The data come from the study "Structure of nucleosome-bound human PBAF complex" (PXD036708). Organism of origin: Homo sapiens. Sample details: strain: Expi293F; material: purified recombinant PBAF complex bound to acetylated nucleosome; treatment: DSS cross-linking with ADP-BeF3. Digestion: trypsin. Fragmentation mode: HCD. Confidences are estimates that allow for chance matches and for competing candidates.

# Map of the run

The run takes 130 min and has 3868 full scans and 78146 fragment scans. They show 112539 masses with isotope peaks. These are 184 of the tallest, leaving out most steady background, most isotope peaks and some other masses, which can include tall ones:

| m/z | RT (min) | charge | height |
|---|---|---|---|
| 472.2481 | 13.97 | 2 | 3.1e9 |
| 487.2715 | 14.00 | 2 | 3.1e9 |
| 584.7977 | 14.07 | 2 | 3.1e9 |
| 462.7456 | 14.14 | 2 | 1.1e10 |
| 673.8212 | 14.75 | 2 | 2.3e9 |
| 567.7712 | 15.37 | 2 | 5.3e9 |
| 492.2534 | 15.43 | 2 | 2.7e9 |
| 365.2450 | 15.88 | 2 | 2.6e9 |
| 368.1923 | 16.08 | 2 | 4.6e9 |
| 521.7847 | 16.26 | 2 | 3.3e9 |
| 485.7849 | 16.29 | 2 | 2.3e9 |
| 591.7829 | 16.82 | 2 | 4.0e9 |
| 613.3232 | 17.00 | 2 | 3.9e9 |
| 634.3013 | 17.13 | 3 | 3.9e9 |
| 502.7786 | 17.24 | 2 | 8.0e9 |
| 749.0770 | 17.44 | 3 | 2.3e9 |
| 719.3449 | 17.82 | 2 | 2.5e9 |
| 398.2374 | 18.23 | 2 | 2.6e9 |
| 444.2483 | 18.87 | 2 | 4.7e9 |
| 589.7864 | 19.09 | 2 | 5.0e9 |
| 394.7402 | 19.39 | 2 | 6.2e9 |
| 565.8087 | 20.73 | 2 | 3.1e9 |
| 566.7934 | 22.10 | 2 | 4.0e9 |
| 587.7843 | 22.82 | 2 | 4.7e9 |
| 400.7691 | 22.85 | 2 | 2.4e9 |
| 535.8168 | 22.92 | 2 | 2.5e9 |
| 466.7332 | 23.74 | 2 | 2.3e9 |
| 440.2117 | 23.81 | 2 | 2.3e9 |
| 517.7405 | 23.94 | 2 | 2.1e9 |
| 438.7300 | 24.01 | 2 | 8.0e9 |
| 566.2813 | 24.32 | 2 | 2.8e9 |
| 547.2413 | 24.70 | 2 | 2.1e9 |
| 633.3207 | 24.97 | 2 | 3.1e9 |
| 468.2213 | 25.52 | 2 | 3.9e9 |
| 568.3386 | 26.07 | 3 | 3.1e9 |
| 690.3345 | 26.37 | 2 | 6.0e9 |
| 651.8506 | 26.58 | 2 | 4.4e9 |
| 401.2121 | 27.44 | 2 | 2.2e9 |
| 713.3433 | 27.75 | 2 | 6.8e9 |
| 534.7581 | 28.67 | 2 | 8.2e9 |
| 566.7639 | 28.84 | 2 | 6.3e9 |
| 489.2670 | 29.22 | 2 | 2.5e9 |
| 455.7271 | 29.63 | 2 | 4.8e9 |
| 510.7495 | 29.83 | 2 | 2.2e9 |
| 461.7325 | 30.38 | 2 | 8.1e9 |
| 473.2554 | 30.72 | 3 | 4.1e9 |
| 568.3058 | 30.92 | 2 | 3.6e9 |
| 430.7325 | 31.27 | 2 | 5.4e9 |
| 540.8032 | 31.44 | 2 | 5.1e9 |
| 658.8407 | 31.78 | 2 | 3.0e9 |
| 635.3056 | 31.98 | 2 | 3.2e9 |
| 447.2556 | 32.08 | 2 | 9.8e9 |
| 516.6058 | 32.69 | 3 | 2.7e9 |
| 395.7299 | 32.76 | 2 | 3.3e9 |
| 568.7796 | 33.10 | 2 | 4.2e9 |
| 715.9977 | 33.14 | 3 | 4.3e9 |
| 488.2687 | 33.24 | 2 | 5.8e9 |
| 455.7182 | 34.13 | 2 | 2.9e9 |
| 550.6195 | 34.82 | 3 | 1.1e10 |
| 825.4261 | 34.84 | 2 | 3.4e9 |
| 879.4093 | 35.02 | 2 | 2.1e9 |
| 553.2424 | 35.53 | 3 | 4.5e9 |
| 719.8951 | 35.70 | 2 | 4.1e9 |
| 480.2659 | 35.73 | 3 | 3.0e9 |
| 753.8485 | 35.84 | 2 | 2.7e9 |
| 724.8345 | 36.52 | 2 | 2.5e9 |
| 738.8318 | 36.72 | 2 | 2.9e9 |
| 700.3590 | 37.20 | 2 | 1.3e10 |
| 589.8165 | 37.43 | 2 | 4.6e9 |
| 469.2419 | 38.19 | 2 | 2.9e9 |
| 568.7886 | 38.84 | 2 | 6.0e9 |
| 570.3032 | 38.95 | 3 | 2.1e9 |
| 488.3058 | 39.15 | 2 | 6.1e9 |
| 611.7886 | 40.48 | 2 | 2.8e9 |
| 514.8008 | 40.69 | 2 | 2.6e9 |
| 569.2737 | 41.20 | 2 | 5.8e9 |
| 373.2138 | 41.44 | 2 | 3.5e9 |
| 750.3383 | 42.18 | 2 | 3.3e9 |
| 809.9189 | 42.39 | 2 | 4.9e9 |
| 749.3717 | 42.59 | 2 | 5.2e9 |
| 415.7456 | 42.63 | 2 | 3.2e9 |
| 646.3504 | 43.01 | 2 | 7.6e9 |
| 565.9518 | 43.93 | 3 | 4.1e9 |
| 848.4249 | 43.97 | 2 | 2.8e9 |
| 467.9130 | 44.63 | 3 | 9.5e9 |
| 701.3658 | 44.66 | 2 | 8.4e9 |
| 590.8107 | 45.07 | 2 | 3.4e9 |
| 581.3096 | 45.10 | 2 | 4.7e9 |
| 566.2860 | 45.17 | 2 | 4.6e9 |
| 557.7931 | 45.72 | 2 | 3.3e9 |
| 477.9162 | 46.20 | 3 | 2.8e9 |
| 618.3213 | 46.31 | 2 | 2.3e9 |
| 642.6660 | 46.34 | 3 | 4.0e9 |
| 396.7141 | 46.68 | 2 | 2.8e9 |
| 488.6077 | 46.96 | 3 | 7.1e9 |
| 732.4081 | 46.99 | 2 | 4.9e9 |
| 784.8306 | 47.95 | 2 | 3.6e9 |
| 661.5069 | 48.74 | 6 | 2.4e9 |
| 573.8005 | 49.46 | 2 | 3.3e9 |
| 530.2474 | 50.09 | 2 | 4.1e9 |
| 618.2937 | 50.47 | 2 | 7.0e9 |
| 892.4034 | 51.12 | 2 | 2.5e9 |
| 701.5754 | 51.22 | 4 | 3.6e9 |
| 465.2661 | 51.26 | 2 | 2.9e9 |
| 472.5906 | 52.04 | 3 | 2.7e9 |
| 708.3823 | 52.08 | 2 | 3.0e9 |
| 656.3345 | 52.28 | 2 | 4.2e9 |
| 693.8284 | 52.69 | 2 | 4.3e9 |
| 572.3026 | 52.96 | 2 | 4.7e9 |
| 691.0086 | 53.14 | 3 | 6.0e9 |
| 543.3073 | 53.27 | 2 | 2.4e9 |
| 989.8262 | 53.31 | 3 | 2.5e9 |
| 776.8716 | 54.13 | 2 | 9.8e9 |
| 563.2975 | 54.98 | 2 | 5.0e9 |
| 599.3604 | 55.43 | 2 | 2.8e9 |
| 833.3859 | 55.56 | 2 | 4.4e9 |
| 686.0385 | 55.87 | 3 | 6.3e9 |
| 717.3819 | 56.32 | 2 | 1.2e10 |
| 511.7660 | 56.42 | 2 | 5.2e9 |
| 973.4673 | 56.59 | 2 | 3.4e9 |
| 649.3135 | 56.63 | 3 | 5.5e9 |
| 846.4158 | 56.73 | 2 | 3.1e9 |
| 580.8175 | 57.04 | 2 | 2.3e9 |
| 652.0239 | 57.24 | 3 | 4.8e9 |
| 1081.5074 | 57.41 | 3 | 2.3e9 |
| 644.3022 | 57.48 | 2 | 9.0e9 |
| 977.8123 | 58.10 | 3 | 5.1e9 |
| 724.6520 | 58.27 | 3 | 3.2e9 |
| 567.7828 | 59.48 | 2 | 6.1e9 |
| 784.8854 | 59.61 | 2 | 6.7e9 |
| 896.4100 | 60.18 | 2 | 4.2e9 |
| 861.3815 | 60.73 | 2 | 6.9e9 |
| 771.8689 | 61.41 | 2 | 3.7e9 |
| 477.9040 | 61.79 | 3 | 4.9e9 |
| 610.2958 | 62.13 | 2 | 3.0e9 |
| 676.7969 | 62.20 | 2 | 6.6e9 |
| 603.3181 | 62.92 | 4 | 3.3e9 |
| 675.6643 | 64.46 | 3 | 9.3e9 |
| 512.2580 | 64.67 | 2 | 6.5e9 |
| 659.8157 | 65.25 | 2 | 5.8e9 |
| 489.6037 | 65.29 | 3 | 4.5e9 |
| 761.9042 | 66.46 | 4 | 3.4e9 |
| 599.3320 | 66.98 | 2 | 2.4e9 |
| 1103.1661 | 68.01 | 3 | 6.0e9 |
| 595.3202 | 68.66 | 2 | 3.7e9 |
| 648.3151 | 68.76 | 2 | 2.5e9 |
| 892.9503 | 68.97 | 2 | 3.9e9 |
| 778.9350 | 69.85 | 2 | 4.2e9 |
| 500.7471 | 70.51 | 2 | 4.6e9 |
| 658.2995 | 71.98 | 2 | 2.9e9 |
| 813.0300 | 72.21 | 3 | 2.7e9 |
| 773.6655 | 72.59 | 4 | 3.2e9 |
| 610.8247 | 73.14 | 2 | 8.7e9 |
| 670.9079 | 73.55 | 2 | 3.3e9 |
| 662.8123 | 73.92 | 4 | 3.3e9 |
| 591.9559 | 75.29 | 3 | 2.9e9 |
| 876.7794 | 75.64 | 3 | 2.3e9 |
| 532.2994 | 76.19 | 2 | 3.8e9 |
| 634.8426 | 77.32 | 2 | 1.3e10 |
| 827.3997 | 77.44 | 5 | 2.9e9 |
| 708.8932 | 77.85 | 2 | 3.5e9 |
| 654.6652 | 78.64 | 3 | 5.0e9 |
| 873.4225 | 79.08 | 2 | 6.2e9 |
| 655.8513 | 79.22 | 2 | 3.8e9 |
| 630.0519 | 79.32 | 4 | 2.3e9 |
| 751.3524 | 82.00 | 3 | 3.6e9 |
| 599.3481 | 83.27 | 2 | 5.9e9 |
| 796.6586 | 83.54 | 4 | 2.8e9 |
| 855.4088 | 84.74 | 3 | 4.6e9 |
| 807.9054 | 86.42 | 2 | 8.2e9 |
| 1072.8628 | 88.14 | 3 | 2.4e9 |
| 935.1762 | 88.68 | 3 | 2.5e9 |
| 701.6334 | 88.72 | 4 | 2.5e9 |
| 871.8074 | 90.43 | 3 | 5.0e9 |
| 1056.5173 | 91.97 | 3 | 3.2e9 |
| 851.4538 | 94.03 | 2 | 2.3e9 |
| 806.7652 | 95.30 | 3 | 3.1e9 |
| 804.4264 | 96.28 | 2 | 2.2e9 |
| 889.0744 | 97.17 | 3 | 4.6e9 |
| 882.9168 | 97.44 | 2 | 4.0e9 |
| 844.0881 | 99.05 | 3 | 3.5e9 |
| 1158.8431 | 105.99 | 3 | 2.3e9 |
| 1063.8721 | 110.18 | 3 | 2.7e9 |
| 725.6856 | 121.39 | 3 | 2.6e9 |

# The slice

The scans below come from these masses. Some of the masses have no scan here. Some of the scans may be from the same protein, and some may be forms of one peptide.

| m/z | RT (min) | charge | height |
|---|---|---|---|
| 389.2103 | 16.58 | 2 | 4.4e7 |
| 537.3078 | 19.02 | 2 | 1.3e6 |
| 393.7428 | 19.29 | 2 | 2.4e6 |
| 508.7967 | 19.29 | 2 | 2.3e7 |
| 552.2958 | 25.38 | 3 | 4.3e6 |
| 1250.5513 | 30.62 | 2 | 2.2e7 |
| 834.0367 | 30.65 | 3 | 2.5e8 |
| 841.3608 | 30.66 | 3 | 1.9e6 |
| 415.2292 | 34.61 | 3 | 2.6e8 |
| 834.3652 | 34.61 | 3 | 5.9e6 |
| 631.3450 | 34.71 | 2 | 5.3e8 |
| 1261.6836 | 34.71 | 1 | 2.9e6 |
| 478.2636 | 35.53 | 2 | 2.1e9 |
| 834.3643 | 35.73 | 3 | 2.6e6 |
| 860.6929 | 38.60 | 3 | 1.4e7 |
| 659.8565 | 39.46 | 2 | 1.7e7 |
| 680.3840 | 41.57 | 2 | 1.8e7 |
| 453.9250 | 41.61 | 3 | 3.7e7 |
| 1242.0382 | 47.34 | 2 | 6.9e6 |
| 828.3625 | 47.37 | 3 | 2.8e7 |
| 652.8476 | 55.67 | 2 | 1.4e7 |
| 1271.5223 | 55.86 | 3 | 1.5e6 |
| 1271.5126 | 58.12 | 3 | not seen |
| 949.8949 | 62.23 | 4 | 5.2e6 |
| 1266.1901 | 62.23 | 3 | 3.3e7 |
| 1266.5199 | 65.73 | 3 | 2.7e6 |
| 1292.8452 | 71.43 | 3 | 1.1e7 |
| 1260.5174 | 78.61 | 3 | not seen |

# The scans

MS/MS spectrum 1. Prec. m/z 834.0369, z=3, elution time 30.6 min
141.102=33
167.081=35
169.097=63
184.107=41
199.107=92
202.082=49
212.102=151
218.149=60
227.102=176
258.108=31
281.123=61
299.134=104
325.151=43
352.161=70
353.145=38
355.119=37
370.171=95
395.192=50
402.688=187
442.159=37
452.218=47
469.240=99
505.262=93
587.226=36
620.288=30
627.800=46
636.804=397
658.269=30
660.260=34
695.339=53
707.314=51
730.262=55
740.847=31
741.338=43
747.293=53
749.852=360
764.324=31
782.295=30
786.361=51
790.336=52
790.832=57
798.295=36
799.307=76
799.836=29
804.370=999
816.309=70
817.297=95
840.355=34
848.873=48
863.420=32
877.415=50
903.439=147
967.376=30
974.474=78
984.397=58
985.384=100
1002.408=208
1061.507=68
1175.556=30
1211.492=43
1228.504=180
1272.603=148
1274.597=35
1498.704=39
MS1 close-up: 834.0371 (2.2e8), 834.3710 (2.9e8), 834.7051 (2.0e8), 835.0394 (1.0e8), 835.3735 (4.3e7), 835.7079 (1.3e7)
Fragment ions:
ion	m/z
y2 +AK	218.149
y5 +GTE	505.262
y6 +D	620.288
y7 +S	707.314
y8 +P	804.370
y8++	402.688
y9 +V	903.439
y9++	452.218
y10 +A	974.474
y11 +S	1061.507
y12 +N	1175.556
y13 +P	1272.603
y13++	636.804
y15 +PE	1498.704
y15++	749.852
y18++ +SPA	877.415
b2 +QE	258.108
b6	660.260
b7 +S	747.293
b10 +SPA	1002.408
b12 +PE	1228.504
y8-H2O	786.361
y13-H2O++	627.800
y15-H2O++	740.847
y15-NH3++	741.338
b3-NH3	355.119
b4-NH3	442.159
b7-NH3	730.262
b8-H2O	816.309
b8-NH3	817.297
b10-H2O	984.397
b10-NH3	985.384
b12-NH3	1211.492
internal PA-CO	141.102
internal PA	169.097
internal PN-CO	184.107
internal PE-CO	199.107
internal NS	202.082
internal PN	212.102
internal PE	227.102
internal PNS-H2O	281.123
internal PNS	299.134
internal PNSA	370.171
internal PAPE	395.192
internal PNSAV	469.240
internal PSDGTE	587.226
What it could be:
- QENSSNSSPAPEPNSAVPSDGTEAK, 99%

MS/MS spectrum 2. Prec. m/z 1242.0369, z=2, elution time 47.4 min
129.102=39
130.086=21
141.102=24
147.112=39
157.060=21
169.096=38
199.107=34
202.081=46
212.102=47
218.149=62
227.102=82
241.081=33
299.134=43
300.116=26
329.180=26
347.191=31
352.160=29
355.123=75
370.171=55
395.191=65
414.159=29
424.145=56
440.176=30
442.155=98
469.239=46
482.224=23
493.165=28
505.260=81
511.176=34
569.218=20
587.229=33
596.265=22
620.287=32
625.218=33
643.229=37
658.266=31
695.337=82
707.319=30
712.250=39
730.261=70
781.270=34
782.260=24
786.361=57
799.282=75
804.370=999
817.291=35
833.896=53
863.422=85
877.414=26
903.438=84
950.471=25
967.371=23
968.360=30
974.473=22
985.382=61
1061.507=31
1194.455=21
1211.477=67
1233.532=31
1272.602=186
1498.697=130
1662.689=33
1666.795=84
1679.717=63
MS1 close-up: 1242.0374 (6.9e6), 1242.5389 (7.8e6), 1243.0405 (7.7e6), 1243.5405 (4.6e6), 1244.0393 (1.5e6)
Against scan 1, this peptide measures about 17.03 Da lighter. The peaks in common include scan 1's y7, y8, y9, y10, y11, y13, y15 and y18++. Moved by the same mass: scan 1's b2 to 241.081, b6 to 643.229, b7 to 730.261, b10 to 985.382, b12 to 1211.477.
Fragment ions:
ion	m/z
y1 +K	147.112
y2 +A	218.149
y3 +E	347.191
y5 +GT	505.260
y6 +D	620.287
y7 +S	707.319
y8 +P	804.370
y9 +V	903.438
y10 +A	974.473
y11 +S	1061.507
y13 +PN	1272.602
y15 +PE	1498.697
y17 +PA	1666.795
y17++	833.896
y18++ +S	877.414
b2 +(-17.03)-QE	241.081
b3 +N	355.123
b4 +S	442.155
b6 +SN	643.229
b7 +S	730.261
b8 +S	817.291
b10 +PA	985.382
b12 +PE	1211.477
b17	1679.717
y1-H2O	129.102
y1-NH3	130.086
y3-H2O	329.180
y8-H2O	786.361
b4-H2O	424.145
b5-H2O	511.176
b6-H2O	625.218
b7-H2O	712.250
b8-H2O	799.282
b10-H2O	967.371
b10-NH3	968.360
b12-NH3	1194.455
b17-NH3	1662.689
a4	414.159
prec-NH3++	1233.532
internal PA-CO	141.102
internal PA	169.096
internal PE-CO	199.107
internal NS	202.081
internal PN	212.102
internal PE	227.102
internal PNS	299.134
internal PSD	300.116
internal PNSA	370.171
internal PAPE	395.191
internal PNSAV	469.239
internal PSDGTE	587.229
internal PEPNSA	596.265
What it could be:
- (-17.03)-QENSSNSSPAPEPNSAVPSDGTEAK, 99%

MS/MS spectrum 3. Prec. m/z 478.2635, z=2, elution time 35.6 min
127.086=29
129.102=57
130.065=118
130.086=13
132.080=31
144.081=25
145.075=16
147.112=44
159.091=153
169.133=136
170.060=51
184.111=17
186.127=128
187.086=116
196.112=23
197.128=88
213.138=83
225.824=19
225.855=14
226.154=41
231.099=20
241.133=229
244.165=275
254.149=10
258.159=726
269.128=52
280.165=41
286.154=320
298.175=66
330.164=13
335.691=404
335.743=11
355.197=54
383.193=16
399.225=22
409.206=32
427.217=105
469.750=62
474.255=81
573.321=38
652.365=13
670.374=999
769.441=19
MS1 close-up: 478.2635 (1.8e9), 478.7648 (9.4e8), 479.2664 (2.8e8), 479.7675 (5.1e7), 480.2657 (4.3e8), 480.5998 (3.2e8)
Fragment ions:
ion	m/z
y1 +K	147.112
y2 +P	244.165
y4 +TE	474.255
y5 +V	573.321
y6 +P	670.374
y6++	335.691
y7 +V	769.441
b2 +WV	286.154
y1-H2O	129.102
y1-NH3	130.086
y2-H2O	226.154
y3-H2O	355.197
y6-H2O	652.365
a2	258.159
prec-NH3++	469.750
internal VP-CO	169.133
internal VP	197.128
internal TE	231.099
internal PVT-H2O	280.165
internal PVT	298.175
internal VTE	330.164
internal PVTE	427.217
imm(W)	159.091
What it could be:
- WVPVTEPK, 99%

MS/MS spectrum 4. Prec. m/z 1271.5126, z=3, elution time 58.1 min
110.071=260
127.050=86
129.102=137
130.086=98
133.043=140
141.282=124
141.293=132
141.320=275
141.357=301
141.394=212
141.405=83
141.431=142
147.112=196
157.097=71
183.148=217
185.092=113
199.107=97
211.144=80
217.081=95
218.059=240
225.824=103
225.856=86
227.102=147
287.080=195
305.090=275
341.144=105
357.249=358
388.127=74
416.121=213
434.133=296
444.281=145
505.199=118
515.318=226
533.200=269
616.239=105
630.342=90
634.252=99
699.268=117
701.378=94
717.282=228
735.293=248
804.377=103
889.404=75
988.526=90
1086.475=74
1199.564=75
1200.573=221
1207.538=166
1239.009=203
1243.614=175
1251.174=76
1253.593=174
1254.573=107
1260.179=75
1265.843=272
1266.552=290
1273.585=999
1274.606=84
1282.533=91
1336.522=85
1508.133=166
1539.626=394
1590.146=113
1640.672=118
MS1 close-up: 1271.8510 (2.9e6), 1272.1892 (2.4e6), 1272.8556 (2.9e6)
Fragment ions:
ion	m/z
y1 +K	147.112
y3 +PI	357.249
y4 +S	444.281
y5 +A	515.318
y6 +D	630.342
y7 +A	701.378
y10 +SSI	988.526
y23++	1239.009
y24++ +S	1282.533
y29++	1539.626
y30++ +T	1590.146
y31++ +T	1640.672
b2 +C(+57.02)G	218.059
b3 +S	305.090
b4 +E	434.133
b5 +V	533.200
b6 +T	634.252
b7 +T	735.293
b13	1336.522
y1-H2O	129.102
y1-NH3	130.086
b3-H2O	287.080
b4-H2O	416.121
b6-H2O	616.239
b7-H2O	717.282
a1	133.043
prec-NH3+++	1265.843
internal SP-CO	157.097
internal PI-CO	183.148
internal SP	185.092
internal TP	199.107
internal PI	211.144
internal SE	217.081
internal PE	227.102
internal PEN	341.144
imm(H)	110.071
What it could be:
- C(+57.02)GSEVTTPENSSSPGMMDM(+15.99)HDDNSNQSSIADASPIK, 30%
- C(+57.02)GSEVTTPENSSSPGMM(+15.99)DMHDDNSNQSSIADASPIK, 25%
- C(+57.02)GSEVTTPENSSSPGM(+15.99)MDMHDDNSNQSSIADASPIK, 25%
- C(+57.02)GSEVTTPENSSSP(+15.99)GMMDMHDDNSNQSSIADASPIK, 5%

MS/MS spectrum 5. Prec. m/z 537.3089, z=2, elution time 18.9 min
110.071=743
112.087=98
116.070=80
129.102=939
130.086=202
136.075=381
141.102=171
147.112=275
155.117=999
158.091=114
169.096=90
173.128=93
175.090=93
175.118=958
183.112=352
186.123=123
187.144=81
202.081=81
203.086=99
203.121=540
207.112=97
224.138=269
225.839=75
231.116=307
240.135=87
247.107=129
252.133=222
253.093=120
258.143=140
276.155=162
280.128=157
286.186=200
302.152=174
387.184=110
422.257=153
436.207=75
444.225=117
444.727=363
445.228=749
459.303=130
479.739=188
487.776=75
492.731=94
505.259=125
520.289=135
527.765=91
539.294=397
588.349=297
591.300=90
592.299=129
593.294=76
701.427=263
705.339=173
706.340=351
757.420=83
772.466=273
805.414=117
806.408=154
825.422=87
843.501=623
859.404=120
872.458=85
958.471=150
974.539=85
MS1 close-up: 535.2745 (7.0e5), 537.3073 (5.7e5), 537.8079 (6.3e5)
Fragment ions:
ion	m/z
y1 +R	175.118
y3 +K(+57.02)V	459.303
y4 +E	588.349
y5 +I	701.427
y6 +A	772.466
y7 +A	843.501
y7++	422.257
y8 +M	974.539
y8++	487.776
b2 +VM	231.116
b3 +A	302.152
y1-NH3	158.091
a2	203.121
imm(R-NH3)	112.087
What it could be:
- VMAAIEK(+57.02)VR, 70%

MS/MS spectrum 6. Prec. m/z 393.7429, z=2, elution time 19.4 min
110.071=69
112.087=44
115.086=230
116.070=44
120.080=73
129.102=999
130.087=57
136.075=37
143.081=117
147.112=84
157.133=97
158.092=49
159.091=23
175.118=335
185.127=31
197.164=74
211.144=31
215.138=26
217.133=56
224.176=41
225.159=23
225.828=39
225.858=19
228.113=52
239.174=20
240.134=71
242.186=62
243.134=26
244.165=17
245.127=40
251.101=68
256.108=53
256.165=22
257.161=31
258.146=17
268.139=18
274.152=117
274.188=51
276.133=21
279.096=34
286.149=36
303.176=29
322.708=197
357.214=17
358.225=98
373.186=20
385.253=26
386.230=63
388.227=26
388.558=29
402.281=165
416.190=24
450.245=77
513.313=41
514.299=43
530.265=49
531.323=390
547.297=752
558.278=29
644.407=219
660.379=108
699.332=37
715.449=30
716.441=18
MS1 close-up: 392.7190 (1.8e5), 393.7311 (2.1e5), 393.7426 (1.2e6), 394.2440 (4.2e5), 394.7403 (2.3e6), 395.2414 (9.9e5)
Fragment ions:
ion	m/z
y1 +R	175.118
y2 +V	274.188
y3 +K	402.281
y4 +E	531.323
y5 +I	644.407
y5++	322.708
y6 +A	715.449
y6++	358.225
b2 +AA	143.081
b3 +I	256.165
y1-NH3	158.092
y2-NH3	257.161
y3-NH3	385.253
y4-H2O	513.313
y4-NH3	514.299
a2	115.086
internal EKV	357.214
imm(R-NH3)	112.087
What it could be:
- AAIEKVR, 99%

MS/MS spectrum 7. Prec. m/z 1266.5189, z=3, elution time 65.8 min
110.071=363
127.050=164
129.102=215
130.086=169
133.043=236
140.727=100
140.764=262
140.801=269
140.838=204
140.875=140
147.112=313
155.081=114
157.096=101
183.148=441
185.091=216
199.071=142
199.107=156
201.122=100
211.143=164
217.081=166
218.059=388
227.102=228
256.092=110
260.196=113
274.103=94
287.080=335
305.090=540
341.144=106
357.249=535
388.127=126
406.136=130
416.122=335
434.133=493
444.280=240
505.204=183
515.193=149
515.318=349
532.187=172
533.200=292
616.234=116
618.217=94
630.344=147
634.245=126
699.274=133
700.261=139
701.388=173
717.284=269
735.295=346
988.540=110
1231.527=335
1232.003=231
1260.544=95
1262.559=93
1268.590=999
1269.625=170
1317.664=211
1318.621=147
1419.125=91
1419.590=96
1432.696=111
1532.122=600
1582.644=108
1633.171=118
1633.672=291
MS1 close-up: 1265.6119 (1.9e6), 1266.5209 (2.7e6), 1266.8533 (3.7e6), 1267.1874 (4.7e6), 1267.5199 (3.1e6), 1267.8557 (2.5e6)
Fragment ions:
ion	m/z
y1 +K	147.112
y2 +I	260.196
y3 +P	357.249
y4 +S	444.280
y5 +A	515.318
y6 +D	630.344
y7 +A	701.388
y10 +SSI	988.540
y13 +SNQ	1317.664
y14 +N(+0.98)	1432.696
y23++	1231.527
y29++	1532.122
y30++ +T	1582.644
y31++ +T	1633.171
b2 +C(+57.02)G	218.059
b3 +S	305.090
b4 +E	434.133
b5 +V	533.200
b6 +T	634.245
b7 +T	735.295
y1-H2O	129.102
y1-NH3	130.086
b3-H2O	287.080
b4-H2O	416.122
b5-H2O	515.193
b6-H2O	616.234
b7-H2O	717.284
a1	133.043
a4	406.136
a5	505.204
internal PG	155.081
internal SP-CO	157.096
internal PI-CO	183.148
internal SP	185.091
internal SE-H2O	199.071
internal TP	199.107
internal VT	201.122
internal PI	211.143
internal SE	217.081
internal PE	227.102
internal GSE-H2O	256.092
internal GSE	274.103
internal PEN	341.144
internal PGMMD	532.187
imm(H)	110.071
y31++ iso1	1633.672
What it could be:
- C(+57.02)GSEVTTPENSSSPGMMDMHDDN(+0.98)SNQSSIADASPIK, 60%
- C(+57.02)GSEVTTPEN(+0.98)SSSPGMMDMHDDNSNQSSIADASPIK, 15%

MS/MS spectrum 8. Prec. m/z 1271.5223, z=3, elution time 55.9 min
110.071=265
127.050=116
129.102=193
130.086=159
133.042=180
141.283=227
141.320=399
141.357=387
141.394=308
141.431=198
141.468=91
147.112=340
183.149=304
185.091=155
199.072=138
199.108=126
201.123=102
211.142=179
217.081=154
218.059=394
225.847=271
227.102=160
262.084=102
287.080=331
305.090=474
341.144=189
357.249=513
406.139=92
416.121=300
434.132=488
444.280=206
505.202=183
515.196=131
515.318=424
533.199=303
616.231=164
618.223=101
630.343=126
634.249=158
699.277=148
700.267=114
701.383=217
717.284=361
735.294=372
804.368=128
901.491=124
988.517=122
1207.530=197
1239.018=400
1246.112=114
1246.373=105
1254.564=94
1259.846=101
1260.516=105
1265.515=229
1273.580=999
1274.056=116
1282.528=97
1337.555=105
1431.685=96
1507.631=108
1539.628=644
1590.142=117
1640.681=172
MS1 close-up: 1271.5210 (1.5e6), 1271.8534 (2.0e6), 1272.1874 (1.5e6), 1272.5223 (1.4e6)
Fragment ions:
ion	m/z
y1 +K	147.112
y3 +PI	357.249
y4 +S	444.280
y5 +A	515.318
y6 +D	630.343
y7 +A	701.383
y9 +SI	901.491
y10 +S	988.517
y14	1431.685
y23++	1239.018
y24++ +S	1282.528
y29++	1539.628
y30++ +T	1590.142
y31++ +T	1640.681
b2 +C(+57.02)G	218.059
b3 +S	305.090
b4 +E	434.132
b5 +V	533.199
b6 +T	634.249
b7 +T	735.294
y1-H2O	129.102
y1-NH3	130.086
y29-CH4SO++	1507.631
b3-H2O	287.080
b4-H2O	416.121
b5-H2O	515.196
b6-H2O	616.231
b7-H2O	717.284
a1	133.042
a4	406.139
a5	505.202
prec-H2O+++	1265.515
internal PI-CO	183.149
internal SP	185.091
internal SE-H2O	199.072
internal TP	199.108
internal VT	201.123
internal PI	211.142
internal SE	217.081
internal PE	227.102
internal PEN	341.144
imm(H)	110.071
What it could be:
- C(+57.02)GSEVTTPENSSSPGMMDM(+15.99)HDDNSNQSSIADASPIK, 30%
- C(+57.02)GSEVTTPENSSSPGMM(+15.99)DMHDDNSNQSSIADASPIK, 25%
- C(+57.02)GSEVTTPENSSSPGM(+15.99)MDMHDDNSNQSSIADASPIK, 25%
- C(+57.02)GSEVTTPENSSSP(+15.99)GMMDMHDDNSNQSSIADASPIK, 5%

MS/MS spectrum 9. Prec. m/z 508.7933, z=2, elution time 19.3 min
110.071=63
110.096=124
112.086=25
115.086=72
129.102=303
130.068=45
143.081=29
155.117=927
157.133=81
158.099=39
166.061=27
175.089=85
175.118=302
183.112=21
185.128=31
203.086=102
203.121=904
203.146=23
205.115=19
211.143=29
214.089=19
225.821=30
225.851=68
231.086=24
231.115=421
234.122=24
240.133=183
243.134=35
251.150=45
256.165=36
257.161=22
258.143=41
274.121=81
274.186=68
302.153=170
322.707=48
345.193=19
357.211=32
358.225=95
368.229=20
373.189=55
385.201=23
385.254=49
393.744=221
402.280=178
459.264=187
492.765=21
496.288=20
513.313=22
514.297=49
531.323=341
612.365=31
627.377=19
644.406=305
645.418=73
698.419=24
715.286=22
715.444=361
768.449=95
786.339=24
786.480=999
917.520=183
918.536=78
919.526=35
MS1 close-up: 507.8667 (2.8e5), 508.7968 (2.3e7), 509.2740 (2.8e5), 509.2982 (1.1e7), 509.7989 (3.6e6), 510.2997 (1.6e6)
Against scan 6, the neutral mass is about 230.10 Da heavier. The two peak together, so the shorter may have broken off the longer in the ion source. Shared peaks include that scan's y1, y2, y3, y4, y5, y5++, y6 and y6++. Moved by the same mass: scan 6's b2 to 373.189 (b4 here).
Fragment ions:
ion	m/z
y1 +R	175.118
y2 +V	274.186
y3 +K	402.280
y4 +E	531.323
y5 +I	644.406
y5++	322.707
y6 +A	715.444
y6++	358.225
y7 +A	786.480
y7++	393.744
y8 +M	917.520
y8++	459.264
b2 +VM	231.115
b3 +A	302.153
b4 +A	373.189
y2-NH3	257.161
y3-NH3	385.254
y4-H2O	513.313
y4-NH3	514.297
y5-NH3	627.377
y6-NH3	698.419
a2	203.121
a4	345.193
internal AA-CO	115.086
internal AA	143.081
internal AI-CO	157.133
internal MA-CO	175.089
internal AI	185.128
internal MA	203.086
internal EK-H2O	240.133
internal IE	243.134
internal AAI	256.165
internal EK	258.143
internal MAA	274.121
internal EKV	357.211
imm(R-NH3)	112.086
What it could be:
- VMAAIEKVR, 90%

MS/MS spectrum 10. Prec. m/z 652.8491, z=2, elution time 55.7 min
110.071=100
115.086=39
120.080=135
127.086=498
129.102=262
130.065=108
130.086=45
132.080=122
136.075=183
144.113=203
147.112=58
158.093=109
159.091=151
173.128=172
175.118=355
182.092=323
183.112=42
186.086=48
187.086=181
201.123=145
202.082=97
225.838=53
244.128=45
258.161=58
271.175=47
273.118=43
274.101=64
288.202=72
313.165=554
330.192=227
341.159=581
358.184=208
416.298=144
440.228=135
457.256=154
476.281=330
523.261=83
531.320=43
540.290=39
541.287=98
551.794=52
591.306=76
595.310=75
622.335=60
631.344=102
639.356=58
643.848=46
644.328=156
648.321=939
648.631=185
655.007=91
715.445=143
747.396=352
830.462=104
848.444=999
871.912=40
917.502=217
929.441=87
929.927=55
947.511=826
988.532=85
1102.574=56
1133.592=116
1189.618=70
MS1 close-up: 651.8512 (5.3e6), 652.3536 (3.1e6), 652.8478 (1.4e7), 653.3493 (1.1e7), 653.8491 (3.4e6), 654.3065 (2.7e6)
Fragment ions:
ion	m/z
y1 +R	175.118
y2 +L	288.202
y4 +TS	476.281
y5 +D	591.306
y7 +VG	747.396
y8 +T	848.444
y9 +V	947.511
y10 +W	1133.592
b2 +(+43.01)-KW	358.184
b3 +V	457.256
y1-NH3	158.093
y2-NH3	271.175
b2-NH3	341.159
b3-NH3	440.228
b4-H2O	540.290
b5-H2O	639.356
a1	144.113
a2	330.192
prec-H2O++	643.848
internal VT-CO	173.128
internal VT-H2O	183.112
internal VT	201.123
internal GDT	274.101
imm(W)	159.091
What it could be:
- (+43.01)-KWVTVGDTSLR, 75%
- K(+43.01)WVTVGDTSLR, 15%

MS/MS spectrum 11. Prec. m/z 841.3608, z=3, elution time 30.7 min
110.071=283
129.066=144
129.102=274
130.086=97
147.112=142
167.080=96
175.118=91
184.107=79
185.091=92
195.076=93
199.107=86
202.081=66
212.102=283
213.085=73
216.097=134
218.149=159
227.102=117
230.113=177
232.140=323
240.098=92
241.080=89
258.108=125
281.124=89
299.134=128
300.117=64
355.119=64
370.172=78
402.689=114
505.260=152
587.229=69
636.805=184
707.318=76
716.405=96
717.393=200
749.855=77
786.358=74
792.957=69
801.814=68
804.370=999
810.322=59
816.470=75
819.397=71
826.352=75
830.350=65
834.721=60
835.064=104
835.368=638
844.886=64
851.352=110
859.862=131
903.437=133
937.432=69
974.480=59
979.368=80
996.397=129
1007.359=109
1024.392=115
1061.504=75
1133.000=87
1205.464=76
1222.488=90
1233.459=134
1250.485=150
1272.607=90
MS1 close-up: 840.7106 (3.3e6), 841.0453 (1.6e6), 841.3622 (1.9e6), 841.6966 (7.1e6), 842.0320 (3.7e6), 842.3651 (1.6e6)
Fragment ions: -
What it could be: unassigned

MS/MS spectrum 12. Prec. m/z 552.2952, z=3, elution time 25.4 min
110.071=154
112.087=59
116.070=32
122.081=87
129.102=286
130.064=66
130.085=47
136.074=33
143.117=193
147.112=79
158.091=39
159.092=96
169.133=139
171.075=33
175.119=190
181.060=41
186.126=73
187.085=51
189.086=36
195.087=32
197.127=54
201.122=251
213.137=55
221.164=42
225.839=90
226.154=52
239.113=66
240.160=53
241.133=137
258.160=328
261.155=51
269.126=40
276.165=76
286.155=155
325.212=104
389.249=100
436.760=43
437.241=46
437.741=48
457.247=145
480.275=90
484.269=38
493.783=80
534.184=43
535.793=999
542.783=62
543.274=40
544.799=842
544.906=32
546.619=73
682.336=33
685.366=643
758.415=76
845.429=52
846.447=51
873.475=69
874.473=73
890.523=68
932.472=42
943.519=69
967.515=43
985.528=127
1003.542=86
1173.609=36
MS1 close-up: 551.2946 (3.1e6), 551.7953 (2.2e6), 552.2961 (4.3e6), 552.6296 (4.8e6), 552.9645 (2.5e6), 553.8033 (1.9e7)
Compared with scan 3, the neutral mass is about 699.35 Da heavier. The peaks in common include that scan's b2 and y1. Shifted by that mass, divided by the ion's charge: that scan's y2 to 943.519 (y8 here), y4 to 1173.609 (y10 here), y6++ to 685.366 (y12++ here).
Fragment ions:
ion	m/z
y1 +K	147.112
y2 +N	261.155
y3 +K	389.249
y8	943.519
y10 +TE	1173.609
y12++ +PV	685.366
y12+++	457.247
b2 +WV	286.155
y1-H2O	129.102
y1-NH3	130.085
a2	258.160
prec-NH3+++	546.619
imm(W)	159.092
What it could be:
- WVPVTEPKVDDKNK, 90%

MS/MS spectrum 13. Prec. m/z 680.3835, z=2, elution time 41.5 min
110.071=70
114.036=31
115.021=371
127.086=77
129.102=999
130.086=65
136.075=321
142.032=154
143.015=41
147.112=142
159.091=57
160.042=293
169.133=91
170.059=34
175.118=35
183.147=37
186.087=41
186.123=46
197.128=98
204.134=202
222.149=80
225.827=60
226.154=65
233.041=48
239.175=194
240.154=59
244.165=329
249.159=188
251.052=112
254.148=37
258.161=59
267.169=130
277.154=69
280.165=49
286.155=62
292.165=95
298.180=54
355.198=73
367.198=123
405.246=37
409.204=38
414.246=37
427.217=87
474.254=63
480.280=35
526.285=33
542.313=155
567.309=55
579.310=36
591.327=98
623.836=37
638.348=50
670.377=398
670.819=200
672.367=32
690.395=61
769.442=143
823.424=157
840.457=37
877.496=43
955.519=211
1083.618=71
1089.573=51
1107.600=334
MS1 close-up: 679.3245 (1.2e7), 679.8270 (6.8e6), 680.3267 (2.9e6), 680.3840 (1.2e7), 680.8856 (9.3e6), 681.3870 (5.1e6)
Against scan 3, the neutral mass is about 404.24 Da heavier. The peaks in common include scan 3's y1, y2, y4, y6 and y7. Shifted by that mass: that scan's b2 to 690.395 (b5 here).
Fragment ions:
ion	m/z
y1 +K	147.112
y2 +P	244.165
y4 +TE	474.254
y6 +PV	670.377
y7 +V	769.442
y8 +W	955.519
y9 +K	1083.618
y9++	542.313
y10++ +Y	623.836
b2 +IY	277.154
b3 +K	405.246
b4 +W	591.327
b5 +V	690.395
y1-H2O	129.102
y1-NH3	130.086
y2-H2O	226.154
y3-H2O	355.198
a2	249.159
internal KWV	414.246
internal PVTE	427.217
imm(Y)	136.075
imm(W)	159.091
What it could be:
- IYKWVPVTEPK, 99%

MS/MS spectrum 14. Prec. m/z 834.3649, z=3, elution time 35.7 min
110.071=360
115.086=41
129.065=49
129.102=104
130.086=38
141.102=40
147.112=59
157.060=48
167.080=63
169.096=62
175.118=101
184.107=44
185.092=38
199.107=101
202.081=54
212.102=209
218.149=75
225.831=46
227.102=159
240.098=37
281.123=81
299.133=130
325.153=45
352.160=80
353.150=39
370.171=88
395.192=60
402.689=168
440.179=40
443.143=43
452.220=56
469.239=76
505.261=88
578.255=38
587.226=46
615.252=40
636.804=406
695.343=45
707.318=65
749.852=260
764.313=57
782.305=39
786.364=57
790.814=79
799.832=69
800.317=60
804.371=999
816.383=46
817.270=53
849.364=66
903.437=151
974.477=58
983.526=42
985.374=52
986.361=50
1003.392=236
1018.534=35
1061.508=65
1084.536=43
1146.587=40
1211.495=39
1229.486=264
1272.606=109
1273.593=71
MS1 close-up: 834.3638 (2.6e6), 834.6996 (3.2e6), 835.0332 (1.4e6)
Against scan 1, this peptide measures about 0.98 Da heavier. Shared peaks include scan 1's y8++, y9, y9++, y10, y11, y13, y13++ and y15++. Moved by the same mass: that scan's b10 to 1003.392, b12 to 1229.486.
Fragment ions:
ion	m/z
y1 +K	147.112
y2 +A	218.149
y5 +GTE	505.261
y7 +SD	707.318
y8 +P	804.371
y8++	402.689
y9 +V	903.437
y9++	452.220
y10 +A	974.477
y11 +S	1061.508
y13 +PN	1272.606
y13++	636.804
y15++ +PE	749.852
b10	1003.392
b12 +PE	1229.486
y1-H2O	129.102
y1-NH3	130.086
y8-H2O	786.364
b2-H2O	240.098
b4-NH3	443.143
b10-H2O	985.374
b10-NH3	986.361
internal PA-CO	141.102
internal SP-H2O	167.080
internal PA	169.096
internal PN-CO	184.107
internal SP	185.092
internal PE-CO	199.107
internal SN	202.081
internal PN	212.102
internal PE	227.102
internal PNS-H2O	281.123
internal PNS	299.133
internal PNSA	370.171
internal PAPE	395.192
internal PNSAV	469.239
internal PSDGTE	587.226
What it could be:
- QEN(+0.98)SSNSSPAPEPNSAVPSDGTEAK, 65%
- QENSSN(+0.98)SSPAPEPNSAVPSDGTEAK, 25%

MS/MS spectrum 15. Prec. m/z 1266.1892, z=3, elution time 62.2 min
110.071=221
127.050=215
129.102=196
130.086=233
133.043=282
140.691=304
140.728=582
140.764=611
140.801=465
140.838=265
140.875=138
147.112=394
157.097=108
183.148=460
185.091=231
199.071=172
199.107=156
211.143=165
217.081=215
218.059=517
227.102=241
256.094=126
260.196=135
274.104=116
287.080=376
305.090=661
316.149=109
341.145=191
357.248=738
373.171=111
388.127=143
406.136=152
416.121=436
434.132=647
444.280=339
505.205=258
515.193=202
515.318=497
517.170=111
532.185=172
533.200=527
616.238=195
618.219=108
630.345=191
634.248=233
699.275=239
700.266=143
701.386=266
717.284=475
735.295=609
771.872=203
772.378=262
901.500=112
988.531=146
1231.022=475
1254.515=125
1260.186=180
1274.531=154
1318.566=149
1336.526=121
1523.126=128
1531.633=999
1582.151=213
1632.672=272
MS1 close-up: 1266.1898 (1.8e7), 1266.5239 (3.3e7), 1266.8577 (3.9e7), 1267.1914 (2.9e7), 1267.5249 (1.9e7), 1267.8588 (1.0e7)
Fragment ions:
ion	m/z
y1 +K	147.112
y2 +I	260.196
y3 +P	357.248
y4 +S	444.280
y5 +A	515.318
y6 +D	630.345
y7 +A	701.386
y9 +SI	901.500
y10 +S	988.531
y23++	1231.022
y24++ +S	1274.531
y29++	1531.633
y30++ +T	1582.151
y31++ +T	1632.672
b2 +C(+57.02)G	218.059
b3 +S	305.090
b4 +E	434.132
b5 +V	533.200
b6 +T	634.248
b7 +T	735.295
b13	1336.526
y1-H2O	129.102
y1-NH3	130.086
y29-NH3++	1523.126
b3-H2O	287.080
b4-H2O	416.121
b5-H2O	515.193
b6-H2O	616.238
b7-H2O	717.284
a1	133.043
a4	406.136
a5	505.205
prec-H2O+++	1260.186
internal SP-CO	157.097
internal PI-CO	183.148
internal SP	185.091
internal SE-H2O	199.071
internal TP	199.107
internal PI	211.143
internal SE	217.081
internal PE	227.102
internal GSE-H2O	256.094
internal GSE	274.104
internal SEV	316.149
internal PEN	341.145
internal GSEV	373.171
internal PGMMD	532.185
imm(H)	110.071
What it could be:
- C(+57.02)GSEVTTPENSSSPGMMDMHDDNSNQSSIADASPIK, 90%

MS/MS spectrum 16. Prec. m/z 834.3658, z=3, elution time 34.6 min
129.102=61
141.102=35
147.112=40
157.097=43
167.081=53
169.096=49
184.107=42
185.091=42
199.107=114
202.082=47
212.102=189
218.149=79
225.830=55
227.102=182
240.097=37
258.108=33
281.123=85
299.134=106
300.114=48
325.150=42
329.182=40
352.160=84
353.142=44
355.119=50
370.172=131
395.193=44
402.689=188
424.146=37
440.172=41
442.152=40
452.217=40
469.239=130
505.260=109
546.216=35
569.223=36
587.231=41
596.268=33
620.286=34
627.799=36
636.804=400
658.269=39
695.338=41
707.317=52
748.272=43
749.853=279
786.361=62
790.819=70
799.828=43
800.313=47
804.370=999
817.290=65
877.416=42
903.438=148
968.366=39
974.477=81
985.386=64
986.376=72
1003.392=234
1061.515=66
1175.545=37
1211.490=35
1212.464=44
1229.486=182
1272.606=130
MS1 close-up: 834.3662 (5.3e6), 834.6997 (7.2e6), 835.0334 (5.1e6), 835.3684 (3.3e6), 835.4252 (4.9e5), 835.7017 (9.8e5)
Relative to scan 1, this peptide measures about 0.99 Da heavier. Shared peaks include that scan's y9, y10, y11, y12, y13, y13++, y15++ and y18++. Moved by the same mass: scan 1's b7 to 748.272, b10 to 1003.392, b12 to 1229.486.
Fragment ions:
ion	m/z
y1 +K	147.112
y2 +A	218.149
y5 +GTE	505.260
y6 +D	620.286
y7 +S	707.317
y8 +P	804.370
y8++	402.689
y9 +V	903.438
y10 +A	974.477
y11 +S	1061.515
y12 +N	1175.545
y13 +P	1272.606
y13++	636.804
y15++ +PE	749.853
y18++ +SPA	877.416
b2 +QE	258.108
b5 +NSS	546.216
b7 +N(+0.98)S	748.272
b10 +SPA	1003.392
b12 +PE	1229.486
y1-H2O	129.102
y3-H2O	329.182
y8-H2O	786.361
y13-H2O++	627.799
b2-H2O	240.097
b4-NH3	442.152
b8-H2O	817.290
b10-H2O	985.386
b12-NH3	1212.464
internal PA-CO	141.102
internal SP-CO	157.097
internal SP-H2O	167.081
internal PA	169.096
internal PN-CO	184.107
internal SP	185.091
internal PE-CO	199.107
internal NS	202.082
internal PN	212.102
internal PE	227.102
internal PNS-H2O	281.123
internal PNS	299.134
internal PNSA	370.172
internal PAPE	395.193
internal PNSAV	469.239
internal PSDGTE	587.231
internal PEPNSA	596.268
What it could be:
- QENSSN(+0.98)SSPAPEPNSAVPSDGTEAK, 90%

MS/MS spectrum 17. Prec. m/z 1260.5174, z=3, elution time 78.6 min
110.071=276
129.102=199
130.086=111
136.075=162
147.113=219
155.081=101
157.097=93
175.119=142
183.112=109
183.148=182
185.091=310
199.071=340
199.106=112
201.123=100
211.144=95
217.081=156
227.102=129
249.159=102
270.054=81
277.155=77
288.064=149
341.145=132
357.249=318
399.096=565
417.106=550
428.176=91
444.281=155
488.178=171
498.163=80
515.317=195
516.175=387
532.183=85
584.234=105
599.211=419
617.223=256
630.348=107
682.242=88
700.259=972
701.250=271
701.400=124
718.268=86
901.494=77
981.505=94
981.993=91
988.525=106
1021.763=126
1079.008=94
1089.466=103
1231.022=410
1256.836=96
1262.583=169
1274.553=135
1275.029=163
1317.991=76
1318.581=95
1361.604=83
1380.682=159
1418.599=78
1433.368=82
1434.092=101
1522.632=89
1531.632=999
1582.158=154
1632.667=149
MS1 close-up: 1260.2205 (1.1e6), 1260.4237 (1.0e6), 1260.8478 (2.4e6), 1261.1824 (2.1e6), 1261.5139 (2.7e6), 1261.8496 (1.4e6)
Fragment ions:
ion	m/z
y1 +K	147.113
y3 +PI	357.249
y4 +S	444.281
y5 +A	515.317
y6 +D	630.348
y9 +SIA	901.494
y10 +S	988.525
y23++	1231.022
y24++ +S	1274.553
y27++ +NSS	1418.599
y29++ +PE	1531.632
y30++ +T	1582.158
y31++ +T	1632.667
b3 +C(+39.99)GS	288.064
b4 +E	417.106
b5 +V	516.175
b6 +T	617.223
b7 +T	718.268
y1-H2O	129.102
y1-NH3	130.086
y5-H2O++	249.159
y29-H2O++	1522.632
b3-H2O	270.054
b4-H2O	399.096
b5-H2O	498.163
b6-H2O	599.211
b7-H2O	700.259
a5	488.178
internal PG	155.081
internal SP-CO	157.097
internal VT-H2O	183.112
internal PI-CO	183.148
internal SP	185.091
internal SE-H2O	199.071
internal TP	199.106
internal VT	201.123
internal PI	211.144
internal SE	217.081
internal PE	227.102
internal PEN	341.145
internal PENS	428.176
imm(H)	110.071
What it could be:
- C(+39.99)GSEVTTPENSSSPGMMDMHDDNSNQSSIADASPIK, 40%

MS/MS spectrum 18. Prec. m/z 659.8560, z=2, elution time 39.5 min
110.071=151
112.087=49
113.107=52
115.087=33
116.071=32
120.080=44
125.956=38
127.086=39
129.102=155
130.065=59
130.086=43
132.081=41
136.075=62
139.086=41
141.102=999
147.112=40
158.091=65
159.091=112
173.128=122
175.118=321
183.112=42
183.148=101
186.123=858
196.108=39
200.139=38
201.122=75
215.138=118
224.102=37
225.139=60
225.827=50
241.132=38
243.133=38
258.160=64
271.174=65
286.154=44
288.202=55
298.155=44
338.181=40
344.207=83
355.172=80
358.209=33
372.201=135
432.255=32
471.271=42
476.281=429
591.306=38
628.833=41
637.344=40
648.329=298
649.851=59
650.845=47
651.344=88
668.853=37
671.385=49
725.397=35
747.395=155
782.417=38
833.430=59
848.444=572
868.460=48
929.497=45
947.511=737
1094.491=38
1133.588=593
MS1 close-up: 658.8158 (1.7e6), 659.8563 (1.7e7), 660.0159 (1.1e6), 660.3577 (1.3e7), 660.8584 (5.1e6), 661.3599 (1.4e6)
Fragment ions:
ion	m/z
y1 +R	175.118
y2 +L	288.202
y4 +TS	476.281
y5 +D	591.306
y6 +G	648.329
y7 +V	747.395
y8 +T	848.444
y9 +V	947.511
y10 +W	1133.588
b1 +(+57.02)-K	186.123
b2 +W	372.201
b3 +V	471.271
b5 +TV	671.385
y1-NH3	158.091
y2-NH3	271.174
y3-NH3	358.209
y9-H2O	929.497
b2-NH3	355.172
a2	344.207
prec-H2O++	650.845
prec-NH3++	651.344
internal VT-CO	173.128
internal VT-H2O	183.112
internal VT	201.122
internal WV-CO	258.160
internal WV	286.154
imm(R-NH3)	112.087
imm(W)	159.091
What it could be:
- (+57.02)-KWVTVGDTSLR, 55%
- K(+57.02)WVTVGDTSLR, 35%

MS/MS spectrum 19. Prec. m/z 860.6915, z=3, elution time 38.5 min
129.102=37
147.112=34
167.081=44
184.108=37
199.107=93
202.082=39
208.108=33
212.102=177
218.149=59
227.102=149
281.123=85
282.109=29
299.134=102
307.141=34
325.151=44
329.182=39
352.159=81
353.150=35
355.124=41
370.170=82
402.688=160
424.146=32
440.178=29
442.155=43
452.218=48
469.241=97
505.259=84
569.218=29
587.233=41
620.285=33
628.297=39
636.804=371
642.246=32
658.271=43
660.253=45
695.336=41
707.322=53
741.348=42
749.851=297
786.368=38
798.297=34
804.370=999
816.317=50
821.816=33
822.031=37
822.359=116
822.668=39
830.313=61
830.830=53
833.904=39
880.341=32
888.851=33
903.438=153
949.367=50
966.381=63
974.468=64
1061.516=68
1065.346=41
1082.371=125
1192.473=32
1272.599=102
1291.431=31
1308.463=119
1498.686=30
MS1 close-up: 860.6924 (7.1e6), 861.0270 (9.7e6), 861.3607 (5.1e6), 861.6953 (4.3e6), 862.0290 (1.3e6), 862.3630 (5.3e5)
Relative to scan 1, this peptide measures about 79.96 Da heavier. Recurring here: that scan's y9, y9++, y10, y11, y13, y13++, y15 and y15++. Moved by the same mass: scan 1's b10 to 1082.371, b12 to 1308.463.
Fragment ions:
ion	m/z
y1 +K	147.112
y2 +A	218.149
y5 +GTE	505.259
y6 +D	620.285
y7 +S	707.322
y8 +P	804.370
y8++	402.688
y9 +V	903.438
y9++	452.218
y10 +A	974.468
y11 +S	1061.516
y13 +PN	1272.599
y13++	636.804
y15 +PE	1498.686
y15++	749.851
y17++ +PA	833.904
b6	660.253
b10	1082.371
b12 +PE	1308.463
y1-H2O	129.102
y3-H2O	329.182
y8-H2O	786.368
y13-NH3++	628.297
b3-NH3	355.124
b4-NH3	442.155
b6-H2O	642.246
b10-NH3	1065.346
b12-NH3	1291.431
internal PN-CO	184.108
internal PE-CO	199.107
internal NS	202.082
internal PN	212.102
internal PE	227.102
internal PNS-H2O	281.123
internal PNS	299.134
internal PNSA	370.170
internal PNSAV	469.241
What it could be:
- QENSSNSS(+79.97)PAPEPNSAVPSDGTEAK, 70%
- QENSSNS(+79.97)SPAPEPNSAVPSDGTEAK, 25%

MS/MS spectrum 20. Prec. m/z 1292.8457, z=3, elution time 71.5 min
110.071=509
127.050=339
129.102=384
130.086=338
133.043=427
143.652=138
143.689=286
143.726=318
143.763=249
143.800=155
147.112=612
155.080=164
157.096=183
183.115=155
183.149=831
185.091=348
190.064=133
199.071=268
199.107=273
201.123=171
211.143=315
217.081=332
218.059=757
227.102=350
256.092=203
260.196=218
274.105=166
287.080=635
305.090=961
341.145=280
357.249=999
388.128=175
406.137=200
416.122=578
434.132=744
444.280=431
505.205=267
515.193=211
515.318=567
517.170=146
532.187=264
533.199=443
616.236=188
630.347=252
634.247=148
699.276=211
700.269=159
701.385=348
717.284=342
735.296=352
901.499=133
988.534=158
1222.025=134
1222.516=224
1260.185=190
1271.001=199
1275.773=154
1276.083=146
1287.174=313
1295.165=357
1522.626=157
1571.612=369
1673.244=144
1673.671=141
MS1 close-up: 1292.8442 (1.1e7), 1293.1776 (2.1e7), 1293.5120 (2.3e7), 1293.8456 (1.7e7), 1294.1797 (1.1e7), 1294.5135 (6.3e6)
Fragment ions:
ion	m/z
y1 +K	147.112
y2 +I	260.196
y3 +P	357.249
y4 +S	444.280
y5 +A	515.318
y6 +D	630.347
y7 +A	701.385
y9 +SI	901.499
y10 +S	988.534
y23++	1271.001
y29++	1571.612
b2 +C(+57.02)G	218.059
b3 +S	305.090
b4 +E	434.132
b5 +V	533.199
b6 +T	634.247
b7 +T	735.296
y1-H2O	129.102
y1-NH3	130.086
y23-H3PO4++	1222.025
y29-H3PO4++	1522.626
b3-H2O	287.080
b4-H2O	416.122
b5-H2O	515.193
b6-H2O	616.236
b7-H2O	717.284
a1	133.043
a2	190.064
a4	406.137
a5	505.205
prec-H3PO4+++	1260.185
prec-NH3+++	1287.174
internal PG	155.080
internal SP-CO	157.096
internal PI-CO	183.149
internal SP	185.091
internal SE-H2O	199.071
internal TP	199.107
internal VT	201.123
internal PI	211.143
internal SE	217.081
internal PE	227.102
internal GSE-H2O	256.092
internal GSE	274.105
internal PEN	341.145
internal PGMMD	532.187
imm(H)	110.071
y23-H3PO4++ iso1	1222.516
What it could be:
- C(+57.02)GSEVTTPENSSSPGMMDMHDDNS(+79.97)NQSSIADASPIK, 45%
- C(+57.02)GSEVTTPENSSS(+79.97)PGMMDMHDDNSNQSSIADASPIK, 25%
- C(+57.02)GSEVTTPENSSSPGMMDMHDDNSNQS(+79.97)SIADASPIK, 5%

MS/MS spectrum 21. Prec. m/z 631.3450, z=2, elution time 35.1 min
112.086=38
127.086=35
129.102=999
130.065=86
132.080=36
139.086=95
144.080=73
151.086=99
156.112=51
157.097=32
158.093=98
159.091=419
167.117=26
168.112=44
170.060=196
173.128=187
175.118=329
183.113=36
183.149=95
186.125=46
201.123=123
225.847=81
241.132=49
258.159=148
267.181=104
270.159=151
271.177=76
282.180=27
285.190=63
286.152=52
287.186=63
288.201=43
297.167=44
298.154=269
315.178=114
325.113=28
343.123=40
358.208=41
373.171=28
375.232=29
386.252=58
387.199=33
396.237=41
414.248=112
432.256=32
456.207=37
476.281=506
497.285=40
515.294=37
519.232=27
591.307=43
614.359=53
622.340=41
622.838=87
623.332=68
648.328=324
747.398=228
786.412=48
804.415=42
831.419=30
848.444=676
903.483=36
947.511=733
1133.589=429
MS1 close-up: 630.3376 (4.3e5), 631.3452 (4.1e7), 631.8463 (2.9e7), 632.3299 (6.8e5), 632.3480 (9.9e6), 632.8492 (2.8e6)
Fragment ions:
ion	m/z
y1 +R	175.118
y2 +L	288.201
y3 +S	375.232
y4 +T	476.281
y5 +D	591.307
y6 +G	648.328
y7 +V	747.398
y8 +T	848.444
y9 +V	947.511
y10 +W	1133.589
b2 +KW	315.178
b3 +V	414.248
b4 +T	515.294
b5 +V	614.359
b7 +GD	786.412
y1-NH3	158.093
y2-NH3	271.177
y3-NH3	358.208
y8-NH3	831.419
b2-H2O	297.167
b2-NH3	298.154
b3-H2O	396.237
b4-H2O	497.285
a2	287.186
a3	386.252
prec-H2O++	622.340
prec-NH3++	622.838
internal VG-CO	129.102
internal VG	157.097
internal VT-CO	173.128
internal VT-H2O	183.113
internal VT	201.123
internal WV-CO	258.159
internal WV	286.152
internal TVGD	373.171
internal WVT	387.199
imm(R-NH3)	112.086
imm(W)	159.091
What it could be:
- KWVTVGDTSLR, 99%

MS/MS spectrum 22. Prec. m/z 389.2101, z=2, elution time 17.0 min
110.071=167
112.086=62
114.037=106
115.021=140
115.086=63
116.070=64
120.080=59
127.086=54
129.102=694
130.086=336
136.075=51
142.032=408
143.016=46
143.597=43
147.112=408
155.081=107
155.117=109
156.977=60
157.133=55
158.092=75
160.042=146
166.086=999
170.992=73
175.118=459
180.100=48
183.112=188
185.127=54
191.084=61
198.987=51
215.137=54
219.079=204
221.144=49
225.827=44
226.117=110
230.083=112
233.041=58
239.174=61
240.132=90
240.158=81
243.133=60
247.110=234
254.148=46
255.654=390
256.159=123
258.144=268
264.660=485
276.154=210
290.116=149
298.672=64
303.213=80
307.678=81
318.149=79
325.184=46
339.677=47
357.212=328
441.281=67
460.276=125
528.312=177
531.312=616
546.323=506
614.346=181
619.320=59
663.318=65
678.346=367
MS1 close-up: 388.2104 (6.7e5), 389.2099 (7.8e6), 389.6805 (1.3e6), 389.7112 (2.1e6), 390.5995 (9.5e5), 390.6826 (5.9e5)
Fragment ions:
ion	m/z
y1 +K	147.112
y2 +E	276.154
y4 +AI	460.276
y5 +A	531.312
y6 +M(+15.99)	678.346
y6++	339.677
b2 +VM(+15.99)	247.110
b3 +A	318.149
y1-H2O	129.102
y1-NH3	130.086
y2-H2O	258.144
y6-CH4SO	614.346
y6-CH4SO++	307.678
b2-CH4SO	183.112
b3-CH4SO	254.148
b4-CH4SO	325.184
prec-CH4SO++	357.212
internal M(+15.99)AA	290.116
What it could be:
- VM(+15.99)AAIEK, 99%

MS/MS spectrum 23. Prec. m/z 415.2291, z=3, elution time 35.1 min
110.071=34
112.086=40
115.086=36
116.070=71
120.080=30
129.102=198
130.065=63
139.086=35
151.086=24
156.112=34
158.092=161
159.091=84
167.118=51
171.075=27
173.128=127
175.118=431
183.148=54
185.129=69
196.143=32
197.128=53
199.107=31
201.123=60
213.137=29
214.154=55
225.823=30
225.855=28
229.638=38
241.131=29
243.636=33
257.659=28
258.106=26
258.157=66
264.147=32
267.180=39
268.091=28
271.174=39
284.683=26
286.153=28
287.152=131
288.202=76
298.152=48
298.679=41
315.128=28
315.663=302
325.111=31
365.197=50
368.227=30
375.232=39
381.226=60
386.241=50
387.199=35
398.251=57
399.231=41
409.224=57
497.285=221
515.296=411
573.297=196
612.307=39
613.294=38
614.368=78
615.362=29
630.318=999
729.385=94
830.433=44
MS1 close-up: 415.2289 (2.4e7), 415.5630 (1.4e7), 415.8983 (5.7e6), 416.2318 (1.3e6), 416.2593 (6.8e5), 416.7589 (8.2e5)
Compared with scan 21, the neutral mass is about 18.01 Da lighter. The peaks in common include scan 21's b4, b5, y1, y2 and y3. Moved by the same mass: scan 21's y5 to 573.297, y6 to 630.318, y7 to 729.385, y8 to 830.433.
Fragment ions:
ion	m/z
y1 +R	175.118
y2 +L	288.202
y3 +S	375.232
y4++ +T(-18.01)	229.638
y5 +D	573.297
y5++	287.152
y6 +G	630.318
y6++	315.663
y7 +V	729.385
y7++	365.197
y8 +T	830.433
b2++ +KW	158.092
b4 +VT	515.296
b5 +V	614.368
y2-NH3	271.174
y6-H2O	612.307
y6-NH3	613.294
b2-NH3	298.152
b4-H2O	497.285
b5-H2O++	298.679
prec-H2O+++	409.224
internal T(-18.01)S	171.075
internal VT-CO	173.128
internal VT	201.123
internal WV-CO	258.157
internal WV	286.153
internal WVT	387.199
imm(R-NH3)	112.086
imm(W)	159.091
What it could be:
- KWVTVGDT(-18.01)SLR, 65%
- KWVTVGD(-18.01)TSLR, 20%

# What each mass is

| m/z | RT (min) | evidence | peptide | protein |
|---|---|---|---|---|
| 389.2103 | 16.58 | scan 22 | VM(+15.99)AAIEK | BCL7A (or a close relative) |
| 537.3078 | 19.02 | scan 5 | VMAAIEK(+57.02)VR (uncertain) | BCL7A (or a close relative), if the peptide is right |
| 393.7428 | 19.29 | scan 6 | AAIEKVR | BCL7A (or a close relative) |
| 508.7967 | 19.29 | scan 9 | VMAAIEKVR | BCL7A (or a close relative) |
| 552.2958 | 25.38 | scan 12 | WVPVTEPKVDDKNK | BCL7A |
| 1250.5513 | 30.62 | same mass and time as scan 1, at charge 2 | QENSSNSSPAPEPNSAVPSDGTEAK | BCL7A |
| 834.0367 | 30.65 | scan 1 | QENSSNSSPAPEPNSAVPSDGTEAK | BCL7A |
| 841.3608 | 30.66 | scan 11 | no label | - |
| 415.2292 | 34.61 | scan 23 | KWVTVGDT(-18.01)SLR (site uncertain) | BCL7A (or a close relative) |
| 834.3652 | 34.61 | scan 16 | QENSSN(+0.98)SSPAPEPNSAVPSDGTEAK | BCL7A |
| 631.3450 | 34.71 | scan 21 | KWVTVGDTSLR | BCL7A (or a close relative) |
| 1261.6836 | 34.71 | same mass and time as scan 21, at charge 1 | KWVTVGDTSLR | BCL7A (or a close relative) |
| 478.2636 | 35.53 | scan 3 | WVPVTEPK | BCL7A |
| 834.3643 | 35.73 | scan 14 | QEN(+0.98)SSNSSPAPEPNSAVPSDGTEAK (site uncertain) | BCL7A |
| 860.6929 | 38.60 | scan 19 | QENSSNSS(+79.97)PAPEPNSAVPSDGTEAK (site uncertain) | BCL7A |
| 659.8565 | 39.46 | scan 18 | (+57.02)-KWVTVGDTSLR (site uncertain) | BCL7A (or a close relative) |
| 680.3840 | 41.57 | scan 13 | IYKWVPVTEPK | BCL7A |
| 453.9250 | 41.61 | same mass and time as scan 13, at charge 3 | IYKWVPVTEPK | BCL7A |
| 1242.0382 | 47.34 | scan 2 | (-17.03)-QENSSNSSPAPEPNSAVPSDGTEAK | BCL7A |
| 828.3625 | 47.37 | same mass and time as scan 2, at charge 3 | (-17.03)-QENSSNSSPAPEPNSAVPSDGTEAK | BCL7A |
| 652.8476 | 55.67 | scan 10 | (+43.01)-KWVTVGDTSLR (site uncertain) | BCL7A (or a close relative) |
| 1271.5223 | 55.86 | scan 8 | C(+57.02)GSEVTTPENSSSPGMMDM(+15.99)HDDNSNQSSIADASPIK (site uncertain) | BCL7A |
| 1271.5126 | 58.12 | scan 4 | C(+57.02)GSEVTTPENSSSPGMMDM(+15.99)HDDNSNQSSIADASPIK (site uncertain) | BCL7A |
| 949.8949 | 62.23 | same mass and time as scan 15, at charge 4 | C(+57.02)GSEVTTPENSSSPGMMDMHDDNSNQSSIADASPIK | BCL7A |
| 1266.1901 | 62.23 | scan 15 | C(+57.02)GSEVTTPENSSSPGMMDMHDDNSNQSSIADASPIK | BCL7A |
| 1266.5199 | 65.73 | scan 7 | C(+57.02)GSEVTTPENSSSPGMMDMHDDN(+0.98)SNQSSIADASPIK (uncertain) | BCL7A, if the peptide is right |
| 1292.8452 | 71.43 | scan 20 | C(+57.02)GSEVTTPENSSSPGMMDMHDDNS(+79.97)NQSSIADASPIK (only a guess) | BCL7A, if the peptide is right |
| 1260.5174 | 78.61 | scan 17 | C(+39.99)GSEVTTPENSSSPGMMDMHDDNSNQSSIADASPIK (only a guess) | BCL7A, if the peptide is right |

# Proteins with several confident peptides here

- Scans 1, 2, 3, 4, 6, 8, 9, 10, 12, 13, 14, 15, 16, 18, 19, 21, 22 and 23: 9 peptides of B-cell CLL/lymphoma 7 protein family member A (BCL7A, Q4VC05). These scans cover residues 21-29, 34-61 and 71-131 of its 210 residues. 4 of the peptides could also come from a close relative. Scans 5, 7, 17 and 20 may belong here too.